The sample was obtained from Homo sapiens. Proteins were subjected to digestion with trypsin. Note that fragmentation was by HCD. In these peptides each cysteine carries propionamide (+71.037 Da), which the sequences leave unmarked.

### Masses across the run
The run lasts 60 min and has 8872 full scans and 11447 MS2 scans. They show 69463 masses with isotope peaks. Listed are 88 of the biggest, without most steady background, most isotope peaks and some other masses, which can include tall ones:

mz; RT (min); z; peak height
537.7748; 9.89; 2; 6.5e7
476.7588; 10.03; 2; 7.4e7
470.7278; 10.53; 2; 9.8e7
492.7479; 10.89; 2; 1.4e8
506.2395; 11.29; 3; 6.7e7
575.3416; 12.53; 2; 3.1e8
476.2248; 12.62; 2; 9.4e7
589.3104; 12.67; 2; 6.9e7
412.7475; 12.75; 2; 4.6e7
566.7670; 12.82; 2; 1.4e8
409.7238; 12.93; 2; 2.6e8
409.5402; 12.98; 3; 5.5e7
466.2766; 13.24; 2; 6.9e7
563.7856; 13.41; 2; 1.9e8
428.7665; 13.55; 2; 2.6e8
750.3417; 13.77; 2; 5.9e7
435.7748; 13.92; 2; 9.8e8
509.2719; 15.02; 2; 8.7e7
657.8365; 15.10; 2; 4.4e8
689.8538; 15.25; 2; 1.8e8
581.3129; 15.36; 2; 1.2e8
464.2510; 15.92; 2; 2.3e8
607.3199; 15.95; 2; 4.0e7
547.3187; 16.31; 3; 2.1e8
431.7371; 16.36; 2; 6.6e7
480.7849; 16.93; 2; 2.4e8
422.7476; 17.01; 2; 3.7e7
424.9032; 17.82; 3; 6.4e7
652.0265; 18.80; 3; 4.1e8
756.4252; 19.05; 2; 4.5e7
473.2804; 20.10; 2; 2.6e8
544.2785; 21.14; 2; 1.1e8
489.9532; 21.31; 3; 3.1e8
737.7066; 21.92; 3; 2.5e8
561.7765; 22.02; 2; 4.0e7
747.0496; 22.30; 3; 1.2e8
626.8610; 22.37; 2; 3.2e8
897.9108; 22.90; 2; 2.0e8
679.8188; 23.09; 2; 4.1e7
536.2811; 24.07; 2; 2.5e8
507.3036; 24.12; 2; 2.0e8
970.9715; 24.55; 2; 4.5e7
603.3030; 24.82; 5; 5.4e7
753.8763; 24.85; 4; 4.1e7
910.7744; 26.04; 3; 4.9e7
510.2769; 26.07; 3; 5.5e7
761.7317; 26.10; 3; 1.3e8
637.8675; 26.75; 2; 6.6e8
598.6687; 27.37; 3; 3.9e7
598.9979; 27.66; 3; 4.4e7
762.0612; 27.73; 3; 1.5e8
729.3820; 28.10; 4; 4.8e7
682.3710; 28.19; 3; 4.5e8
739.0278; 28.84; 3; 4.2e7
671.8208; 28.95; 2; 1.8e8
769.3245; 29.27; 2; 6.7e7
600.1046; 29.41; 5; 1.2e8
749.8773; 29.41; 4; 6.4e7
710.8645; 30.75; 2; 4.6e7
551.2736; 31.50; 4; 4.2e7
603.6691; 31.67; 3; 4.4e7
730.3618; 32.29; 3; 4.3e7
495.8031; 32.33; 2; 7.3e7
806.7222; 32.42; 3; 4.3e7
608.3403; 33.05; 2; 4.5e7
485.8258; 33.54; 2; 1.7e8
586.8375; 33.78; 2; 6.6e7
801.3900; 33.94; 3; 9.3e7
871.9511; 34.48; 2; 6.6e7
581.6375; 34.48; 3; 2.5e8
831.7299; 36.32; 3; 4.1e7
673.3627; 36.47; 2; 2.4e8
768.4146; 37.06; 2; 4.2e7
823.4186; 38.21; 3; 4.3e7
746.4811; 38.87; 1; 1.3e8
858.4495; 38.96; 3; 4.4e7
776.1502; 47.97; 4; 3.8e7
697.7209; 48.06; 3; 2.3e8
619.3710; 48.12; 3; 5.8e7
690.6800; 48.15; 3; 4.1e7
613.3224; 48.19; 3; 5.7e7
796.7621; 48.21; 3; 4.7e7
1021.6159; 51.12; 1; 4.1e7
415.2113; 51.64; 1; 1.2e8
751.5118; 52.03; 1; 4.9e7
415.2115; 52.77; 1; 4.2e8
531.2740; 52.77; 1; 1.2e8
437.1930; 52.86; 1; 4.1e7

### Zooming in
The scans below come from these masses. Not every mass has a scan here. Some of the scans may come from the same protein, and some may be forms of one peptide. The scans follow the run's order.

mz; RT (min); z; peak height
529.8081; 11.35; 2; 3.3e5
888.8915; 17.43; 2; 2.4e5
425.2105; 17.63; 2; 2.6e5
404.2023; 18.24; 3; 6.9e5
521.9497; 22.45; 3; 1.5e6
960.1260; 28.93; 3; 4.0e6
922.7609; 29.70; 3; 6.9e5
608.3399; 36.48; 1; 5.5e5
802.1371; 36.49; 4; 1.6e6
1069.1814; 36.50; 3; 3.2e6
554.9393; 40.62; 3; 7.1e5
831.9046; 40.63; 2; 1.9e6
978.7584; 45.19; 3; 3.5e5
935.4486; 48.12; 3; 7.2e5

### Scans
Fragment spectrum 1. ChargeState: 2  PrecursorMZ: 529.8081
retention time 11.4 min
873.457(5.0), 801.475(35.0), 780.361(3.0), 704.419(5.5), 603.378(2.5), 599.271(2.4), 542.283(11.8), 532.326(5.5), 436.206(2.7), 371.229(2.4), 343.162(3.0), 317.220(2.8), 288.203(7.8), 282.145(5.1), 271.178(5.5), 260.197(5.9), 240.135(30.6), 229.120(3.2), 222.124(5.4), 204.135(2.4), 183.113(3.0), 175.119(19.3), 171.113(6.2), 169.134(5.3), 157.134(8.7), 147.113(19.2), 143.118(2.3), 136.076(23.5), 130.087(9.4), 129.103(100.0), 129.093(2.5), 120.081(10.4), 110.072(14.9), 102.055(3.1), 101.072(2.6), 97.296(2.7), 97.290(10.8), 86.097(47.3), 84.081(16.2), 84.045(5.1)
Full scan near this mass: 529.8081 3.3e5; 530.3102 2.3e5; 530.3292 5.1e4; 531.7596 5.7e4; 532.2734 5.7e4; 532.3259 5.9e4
Identified fragments:
| m/z | ion |
|---|---|
| 129.103 | y1-H2O |
| 86.097 | immonium L/I |
| 801.475 | y7 |
| 240.135 | b2-H2O |
| 147.113 | y1 |
| 84.081 | immonium K-NH3 |
| 542.283 | internal PTTLE |
| 130.087 | y1-NH3 |
| 260.197 | y2 |
| 704.419 | y6 |
| 84.045 | immonium E-H2O |
| 102.055 | a1 |
| 603.378 | y5 |
| 371.229 | y3-H2O |
Top candidate: EKPTTLELK (confidence 99%)
Source protein: Spectrin beta chain, erythrocytic (SPTB, P11277)

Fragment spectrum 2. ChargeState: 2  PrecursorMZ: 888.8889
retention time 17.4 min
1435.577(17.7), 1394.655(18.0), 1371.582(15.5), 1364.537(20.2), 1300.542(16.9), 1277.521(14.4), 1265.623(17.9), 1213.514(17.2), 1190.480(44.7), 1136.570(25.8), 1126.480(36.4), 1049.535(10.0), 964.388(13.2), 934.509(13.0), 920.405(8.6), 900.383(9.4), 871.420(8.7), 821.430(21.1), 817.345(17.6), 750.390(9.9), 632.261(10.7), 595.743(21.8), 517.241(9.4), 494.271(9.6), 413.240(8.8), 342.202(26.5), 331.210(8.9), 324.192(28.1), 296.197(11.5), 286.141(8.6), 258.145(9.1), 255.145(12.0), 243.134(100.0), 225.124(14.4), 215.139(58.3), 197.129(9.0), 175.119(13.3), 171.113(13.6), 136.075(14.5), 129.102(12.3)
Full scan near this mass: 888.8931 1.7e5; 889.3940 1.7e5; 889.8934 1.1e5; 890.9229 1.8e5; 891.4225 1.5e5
Identified fragments:
| m/z | ion |
|---|---|
| 243.134 | b2 |
| 215.139 | a2 |
| 1190.480 | y10 |
| 1126.480 | y10-CH4SO |
| 324.192 | b3-H2O |
| 342.202 | b3 |
| 595.743 | y10++ |
| 1364.537 | y12 |
| 1435.577 | y13 |
| 817.345 | y7 |
| 1213.514 | y11-CH4SO |
| 1300.542 | y12-CH4SO |
| 1371.582 | y13-CH4SO |
| 1277.521 | y11 |
| 225.124 | b2-H2O |
| 171.113 | internal VA |
| 964.388 | y8 |
| 255.145 | y2 |
| 632.261 | y5 |
| 900.383 | y8-CH4SO |
| 517.241 | y4 |
| 258.145 | internal VAS |
| 413.240 | b4 |
Top candidate: ELVASSPEM[Oxidation]GQDFDHV (confidence 99%)
Source protein: Spectrin beta chain, erythrocytic (SPTB, P11277)

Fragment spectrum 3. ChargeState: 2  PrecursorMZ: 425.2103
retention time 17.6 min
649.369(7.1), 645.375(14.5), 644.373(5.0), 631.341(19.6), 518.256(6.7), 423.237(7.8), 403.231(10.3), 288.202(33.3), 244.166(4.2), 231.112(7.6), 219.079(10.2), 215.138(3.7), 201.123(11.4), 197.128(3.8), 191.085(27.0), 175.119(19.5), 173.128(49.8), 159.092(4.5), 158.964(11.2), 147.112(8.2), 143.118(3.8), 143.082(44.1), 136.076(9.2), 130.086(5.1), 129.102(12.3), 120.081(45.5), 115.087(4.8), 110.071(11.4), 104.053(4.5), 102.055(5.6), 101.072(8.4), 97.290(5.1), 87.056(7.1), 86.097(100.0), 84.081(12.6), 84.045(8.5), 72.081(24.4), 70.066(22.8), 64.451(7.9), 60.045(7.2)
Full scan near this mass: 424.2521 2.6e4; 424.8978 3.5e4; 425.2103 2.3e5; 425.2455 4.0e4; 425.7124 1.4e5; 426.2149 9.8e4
Identified fragments:
| m/z | ion |
|---|---|
| 86.097 | immonium L/I |
| 288.202 | y2 |
| 191.085 | a2 |
| 631.341 | y5 |
| 175.119 | y1 |
| 403.231 | y3 |
| 219.079 | b2 |
| 60.045 | a1 |
| 518.256 | y4 |
| 104.053 | immonium M |
Top candidate: SMLDDLR (confidence 85%); MSIDDIR (confidence 10%)
Another sequence also explains some of the peaks.
Source protein: Integrin beta-2 (ITGB2, P05107)

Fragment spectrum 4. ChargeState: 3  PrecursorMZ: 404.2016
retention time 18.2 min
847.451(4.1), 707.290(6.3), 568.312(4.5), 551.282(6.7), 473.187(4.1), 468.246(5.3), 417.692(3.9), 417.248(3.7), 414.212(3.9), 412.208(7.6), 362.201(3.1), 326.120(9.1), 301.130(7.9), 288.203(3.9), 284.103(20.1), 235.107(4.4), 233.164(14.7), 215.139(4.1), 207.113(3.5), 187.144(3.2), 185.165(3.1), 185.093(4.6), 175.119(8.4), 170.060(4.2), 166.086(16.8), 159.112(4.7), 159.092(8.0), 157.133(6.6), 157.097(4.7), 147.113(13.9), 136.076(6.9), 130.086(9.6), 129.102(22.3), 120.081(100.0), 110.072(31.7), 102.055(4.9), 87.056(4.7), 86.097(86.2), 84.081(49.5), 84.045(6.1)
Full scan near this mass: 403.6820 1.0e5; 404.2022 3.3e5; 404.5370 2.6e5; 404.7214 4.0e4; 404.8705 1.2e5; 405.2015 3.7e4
Identified fragments: no assignments
Top candidate: none found

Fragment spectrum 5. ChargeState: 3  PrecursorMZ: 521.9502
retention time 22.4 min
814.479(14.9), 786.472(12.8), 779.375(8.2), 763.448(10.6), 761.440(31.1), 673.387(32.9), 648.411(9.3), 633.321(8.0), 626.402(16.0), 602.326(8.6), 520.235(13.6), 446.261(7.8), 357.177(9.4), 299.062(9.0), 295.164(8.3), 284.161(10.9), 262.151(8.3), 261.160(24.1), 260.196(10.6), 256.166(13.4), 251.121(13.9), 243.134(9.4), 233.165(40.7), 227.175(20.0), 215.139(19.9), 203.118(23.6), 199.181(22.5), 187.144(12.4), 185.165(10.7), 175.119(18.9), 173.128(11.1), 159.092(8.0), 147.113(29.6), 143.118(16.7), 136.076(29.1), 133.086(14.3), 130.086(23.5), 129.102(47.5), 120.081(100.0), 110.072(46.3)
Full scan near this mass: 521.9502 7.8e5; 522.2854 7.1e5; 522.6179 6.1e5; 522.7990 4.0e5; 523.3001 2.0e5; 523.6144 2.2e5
Identified fragments:
| m/z | ion |
|---|---|
| 120.081 | immonium F |
| 129.102 | y1-H2O |
| 110.072 | immonium H |
| 147.113 | y1 |
| 136.076 | immonium Y |
| 130.086 | y1-NH3 |
| 260.196 | y2 |
| 357.177 | internal LEN |
| 648.411 | y5 |
| 779.375 | b6 |
Top candidate: KLENMYHLFQLK (confidence 90%)
Source protein: Spectrin beta chain, erythrocytic (SPTB, P11277)

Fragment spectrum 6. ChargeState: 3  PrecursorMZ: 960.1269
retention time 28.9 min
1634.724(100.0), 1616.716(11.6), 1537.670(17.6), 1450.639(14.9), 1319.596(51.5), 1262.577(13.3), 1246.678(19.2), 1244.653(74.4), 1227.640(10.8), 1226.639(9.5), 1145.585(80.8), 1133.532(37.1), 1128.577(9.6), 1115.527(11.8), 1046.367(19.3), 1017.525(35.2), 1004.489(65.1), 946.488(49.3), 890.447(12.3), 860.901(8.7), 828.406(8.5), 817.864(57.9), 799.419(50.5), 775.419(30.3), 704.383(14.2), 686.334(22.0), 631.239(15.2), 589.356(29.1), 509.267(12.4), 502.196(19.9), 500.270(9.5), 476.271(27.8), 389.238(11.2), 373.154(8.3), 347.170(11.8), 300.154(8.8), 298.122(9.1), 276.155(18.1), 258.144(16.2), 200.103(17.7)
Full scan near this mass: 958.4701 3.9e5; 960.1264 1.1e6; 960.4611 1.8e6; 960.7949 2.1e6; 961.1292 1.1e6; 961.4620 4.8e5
Identified fragments:
| m/z | ion |
|---|---|
| 1634.724 | y16 |
| 1145.585 | b10 |
| 1244.653 | b11 |
| 1004.489 | y10 |
| 817.864 | y16++ |
| 1319.596 | y13 |
| 799.419 | b7 |
| 946.488 | b8 |
| 1133.532 | y11 |
| 1017.525 | b9 |
| 775.419 | y7 |
| 589.356 | y5 |
| 476.271 | y4 |
| 686.334 | b6 |
| 502.196 | internal PSMGE |
| 276.155 | y2 |
| 200.103 | internal AQ |
| 1537.670 | y15 |
| 258.144 | b2 |
| 631.239 | internal PSMGEE |
| 1450.639 | y14 |
| 704.383 | y6 |
| 1262.577 | y12 |
| 509.267 | b9++ |
| 890.447 | y8 |
| 1115.527 | y11-H2O |
| 347.170 | internal FAQ |
| 1616.716 | y16-H2O |
| 389.238 | y3 |
| 1227.640 | b11-H2O M+1 |
| 1226.639 | b11-H2O |
| 500.270 | b4 |
| 300.154 | internal ELG |
| 373.154 | internal PSMG |
Top candidate: KEELGELFAQVPSMGEEGGDADLSIEK (confidence 99%)
Source protein: Spectrin beta chain, erythrocytic (SPTB, P11277)

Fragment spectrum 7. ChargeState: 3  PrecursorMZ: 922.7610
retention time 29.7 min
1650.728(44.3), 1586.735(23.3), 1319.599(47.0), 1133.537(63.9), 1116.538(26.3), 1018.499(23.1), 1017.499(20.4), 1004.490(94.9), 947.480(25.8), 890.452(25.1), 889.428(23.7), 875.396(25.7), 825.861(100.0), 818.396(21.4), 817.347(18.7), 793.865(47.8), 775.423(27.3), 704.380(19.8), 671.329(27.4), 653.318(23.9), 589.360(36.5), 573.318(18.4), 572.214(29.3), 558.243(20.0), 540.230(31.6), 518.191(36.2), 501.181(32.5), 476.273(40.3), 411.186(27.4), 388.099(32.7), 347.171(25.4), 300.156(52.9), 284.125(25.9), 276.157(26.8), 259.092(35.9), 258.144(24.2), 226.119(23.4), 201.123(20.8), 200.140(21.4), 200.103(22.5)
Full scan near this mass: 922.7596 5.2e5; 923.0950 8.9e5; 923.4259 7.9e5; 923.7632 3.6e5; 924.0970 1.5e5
Relative to scan 6, this peptide measures about 112.10 Da lighter. Shared peaks include that scan's y4, y5, y6, y7, y8, y10, y11 and y13.
Identified fragments:
| m/z | ion |
|---|---|
| 825.861 | y16++ |
| 1004.490 | y10 |
| 1133.537 | y11 |
| 300.156 | internal ELG |
| 793.865 | y16-CH4SO++ |
| 1319.599 | y13 |
| 1650.728 | y16 |
| 476.273 | y4 |
| 589.360 | y5 |
| 518.191 | internal PSM[Oxidation]GE |
| 259.092 | b2 |
| 540.230 | b5-H2O |
| 671.329 | b6 |
| 411.186 | b4-H2O |
| 775.423 | y7 |
| 276.157 | y2 |
| 947.480 | y9 |
| 875.396 | y17++ |
| 347.171 | internal FAQ |
| 890.452 | y8 |
| 258.144 | y2-H2O |
| 653.318 | b6-H2O |
| 889.428 | b8 |
| 1018.499 | b9 M+1 |
| 200.103 | internal AQ |
| 818.396 | b7 |
| 201.123 | internal LS |
| 1017.499 | b9 |
| 558.243 | b5 |
| 704.380 | y6 |
| 817.347 | y16-NH3++ |
Top candidate: EELGELFAQVPSM[Oxidation]GEEGGDADLSIEK (confidence 99%)
Source protein: Spectrin beta chain, erythrocytic (SPTB, P11277)

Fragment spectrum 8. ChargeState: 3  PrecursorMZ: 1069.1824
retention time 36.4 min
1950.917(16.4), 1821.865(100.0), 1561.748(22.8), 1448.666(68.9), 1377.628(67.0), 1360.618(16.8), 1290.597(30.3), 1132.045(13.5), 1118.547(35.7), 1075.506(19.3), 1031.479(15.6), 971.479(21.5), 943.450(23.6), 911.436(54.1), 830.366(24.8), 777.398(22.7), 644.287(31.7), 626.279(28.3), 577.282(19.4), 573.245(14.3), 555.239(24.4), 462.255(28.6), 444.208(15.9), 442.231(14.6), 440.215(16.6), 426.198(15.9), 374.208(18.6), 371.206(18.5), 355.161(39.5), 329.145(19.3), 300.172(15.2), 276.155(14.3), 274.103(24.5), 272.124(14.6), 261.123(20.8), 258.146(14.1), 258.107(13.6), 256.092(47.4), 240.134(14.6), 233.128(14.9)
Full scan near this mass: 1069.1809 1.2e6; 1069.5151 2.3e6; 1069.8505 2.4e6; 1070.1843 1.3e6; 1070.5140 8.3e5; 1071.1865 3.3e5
Identified fragments:
| m/z | ion |
|---|---|
| 1821.865 | y17 |
| 1448.666 | y14 |
| 1377.628 | y13 |
| 911.436 | y17++ |
| 256.092 | b3-H2O |
| 355.161 | b4-H2O |
| 1118.547 | y10 |
| 644.287 | b7 |
| 1290.597 | y12 |
| 462.255 | y4 |
| 626.279 | b7-H2O |
| 830.366 | b8 |
| 274.103 | b3 |
| 555.239 | b6-H2O |
| 943.450 | b9 |
| 1561.748 | y15 |
| 777.398 | y7 |
| 971.479 | y9 |
| 261.123 | internal PY |
| 577.282 | y5 |
| 1075.506 | y20++ |
| 329.145 | internal AQE |
| 374.208 | internal PYL |
| 371.206 | internal AWL |
| 1950.917 | y18 |
| 426.198 | b5-H2O |
| 444.208 | b5 |
| 1031.479 | y19-NH3++ |
| 300.172 | internal WL |
| 233.128 | internal PY-CO |
| 272.124 | internal AEA |
| 442.231 | internal IAQE |
| 276.155 | y2 |
| 258.146 | y2-H2O |
| 258.107 | internal QE |
| 1132.045 | y21++ |
Top candidate: DASVAEAWLIAQEPYLASGDFGHTVDSVEK (confidence 99%)
Source protein: Spectrin beta chain, erythrocytic (SPTB, P11277)

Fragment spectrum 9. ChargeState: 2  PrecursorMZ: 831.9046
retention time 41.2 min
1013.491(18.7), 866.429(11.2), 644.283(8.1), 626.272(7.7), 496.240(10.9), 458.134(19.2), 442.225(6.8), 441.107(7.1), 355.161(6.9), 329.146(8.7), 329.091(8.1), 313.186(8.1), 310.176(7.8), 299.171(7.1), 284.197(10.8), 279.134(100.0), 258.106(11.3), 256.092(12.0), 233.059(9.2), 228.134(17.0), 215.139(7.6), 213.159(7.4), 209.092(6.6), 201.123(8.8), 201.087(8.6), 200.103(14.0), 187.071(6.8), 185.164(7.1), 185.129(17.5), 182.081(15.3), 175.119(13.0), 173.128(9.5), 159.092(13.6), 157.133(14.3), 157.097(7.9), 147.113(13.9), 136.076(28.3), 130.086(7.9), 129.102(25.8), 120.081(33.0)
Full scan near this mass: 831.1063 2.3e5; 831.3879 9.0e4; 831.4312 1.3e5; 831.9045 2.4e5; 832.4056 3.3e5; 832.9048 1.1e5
Identified fragments:
| m/z | ion |
|---|---|
| 279.134 | y2 |
| 136.076 | immonium Y |
| 182.081 | y1 |
| 159.092 | immonium W |
| 256.092 | b3-H2O |
| 329.146 | internal AQE |
| 313.186 | internal IAQ |
| 644.283 | b7 |
| 626.272 | b7-H2O |
| 355.161 | b4-H2O |
| 187.071 | b2 |
Top candidate: DASVAEAWLIAQEPY (confidence 85%)
Source protein: Spectrin beta chain, erythrocytic (SPTB, P11277)

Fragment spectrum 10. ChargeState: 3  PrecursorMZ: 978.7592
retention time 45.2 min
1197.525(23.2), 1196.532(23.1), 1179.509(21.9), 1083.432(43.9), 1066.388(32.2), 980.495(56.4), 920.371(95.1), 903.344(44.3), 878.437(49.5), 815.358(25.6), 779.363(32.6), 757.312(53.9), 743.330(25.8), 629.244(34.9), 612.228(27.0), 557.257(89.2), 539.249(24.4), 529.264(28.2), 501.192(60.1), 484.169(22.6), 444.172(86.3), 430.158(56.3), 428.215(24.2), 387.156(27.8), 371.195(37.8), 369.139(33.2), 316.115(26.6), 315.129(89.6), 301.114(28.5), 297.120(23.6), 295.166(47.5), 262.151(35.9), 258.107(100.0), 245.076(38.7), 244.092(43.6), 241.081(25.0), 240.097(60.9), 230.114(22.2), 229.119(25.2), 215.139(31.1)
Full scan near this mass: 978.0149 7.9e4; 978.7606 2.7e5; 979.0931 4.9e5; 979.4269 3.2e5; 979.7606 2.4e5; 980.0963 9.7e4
Identified fragments:
| m/z | ion |
|---|---|
| 920.371 | b8 |
| 315.129 | internal ANE |
| 444.172 | internal GEQE |
| 501.192 | b5 |
| 430.158 | b4 |
| 757.312 | b7 |
| 295.166 | y2 |
| 903.344 | b8-NH3 |
| 1083.432 | b9 |
| 629.244 | b6 |
| 301.114 | b3 |
| 612.228 | b6-NH3 |
| 316.115 | internal ADE |
| 428.215 | internal IGEQ |
| 297.120 | internal ANE-H2O |
| 1196.532 | b10 |
| 484.169 | b5-NH3 |
| 1179.509 | b10-NH3 |
Top candidate: DANEAQQYYLDADEAEAWIGEQELY (confidence 90%)
Source protein: Spectrin beta chain, erythrocytic (SPTB, P11277)

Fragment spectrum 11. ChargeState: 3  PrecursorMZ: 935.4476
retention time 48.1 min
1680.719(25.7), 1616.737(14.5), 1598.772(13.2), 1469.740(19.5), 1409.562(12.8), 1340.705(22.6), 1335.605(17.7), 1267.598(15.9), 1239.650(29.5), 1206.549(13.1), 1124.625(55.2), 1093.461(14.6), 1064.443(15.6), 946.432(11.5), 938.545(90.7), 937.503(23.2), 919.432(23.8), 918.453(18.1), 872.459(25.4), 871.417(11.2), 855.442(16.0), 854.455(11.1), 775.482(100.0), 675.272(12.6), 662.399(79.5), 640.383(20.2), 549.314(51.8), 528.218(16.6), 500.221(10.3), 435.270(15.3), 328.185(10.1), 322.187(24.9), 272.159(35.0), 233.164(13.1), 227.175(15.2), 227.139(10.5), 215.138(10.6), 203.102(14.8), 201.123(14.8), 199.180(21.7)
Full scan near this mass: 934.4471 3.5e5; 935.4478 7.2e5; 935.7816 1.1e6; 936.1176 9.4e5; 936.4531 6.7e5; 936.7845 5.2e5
Identified fragments:
| m/z | ion |
|---|---|
| 775.482 | y6 |
| 938.545 | y7 |
| 662.399 | y5 |
| 1124.625 | y8 |
| 549.314 | y4 |
| 272.159 | b3 |
| 1239.650 | y9 |
| 1680.719 | b15 |
| 322.187 | y2 |
| 1340.705 | y10 |
| 199.180 | internal LL-CO |
| 1469.740 | y11 |
| 1335.605 | b12 |
| 435.270 | y3 |
| 227.175 | internal LL |
| 1093.461 | b10 |
| 1598.772 | y12 |
| 1206.549 | b11 |
| 946.432 | b9 |
Top candidate: SAIFGGEHFM[Oxidation]LEETDWYLLNLFR (confidence 98%)
Source protein: Prenylcysteine oxidase 1-like (PCYOX1L, Q8NBM8)

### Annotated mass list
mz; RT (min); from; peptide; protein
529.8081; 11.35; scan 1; EKPTTLELK; SPTB
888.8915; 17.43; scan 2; ELVASSPEM[Oxidation]GQDFDHV; SPTB
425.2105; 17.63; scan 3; SMLDDLR; ITGB2
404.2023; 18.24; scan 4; no label; -
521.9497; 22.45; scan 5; KLENMYHLFQLK; SPTB
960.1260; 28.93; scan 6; KEELGELFAQVPSMGEEGGDADLSIEK; SPTB
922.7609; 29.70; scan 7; EELGELFAQVPSM[Oxidation]GEEGGDADLSIEK; SPTB
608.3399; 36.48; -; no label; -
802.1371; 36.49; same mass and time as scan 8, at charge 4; DASVAEAWLIAQEPYLASGDFGHTVDSVEK; SPTB
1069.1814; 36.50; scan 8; DASVAEAWLIAQEPYLASGDFGHTVDSVEK; SPTB
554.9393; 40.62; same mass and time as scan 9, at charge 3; DASVAEAWLIAQEPY; SPTB
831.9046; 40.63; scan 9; DASVAEAWLIAQEPY; SPTB
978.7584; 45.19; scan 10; DANEAQQYYLDADEAEAWIGEQELY; SPTB
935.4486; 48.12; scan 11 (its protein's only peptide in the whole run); SAIFGGEHFM[Oxidation]LEETDWYLLNLFR; PCYOX1L (rests on one peptide)

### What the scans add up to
- Scans 1, 2, 5, 6, 7, 8, 9 and 10: 8 peptides of Spectrin beta chain, erythrocytic (SPTB, P11277). These scans cover residues 1432-1458, 1582-1606, 1685-1696, 1710-1725, 2017-2046 and 2069-2077 of its 2137 residues.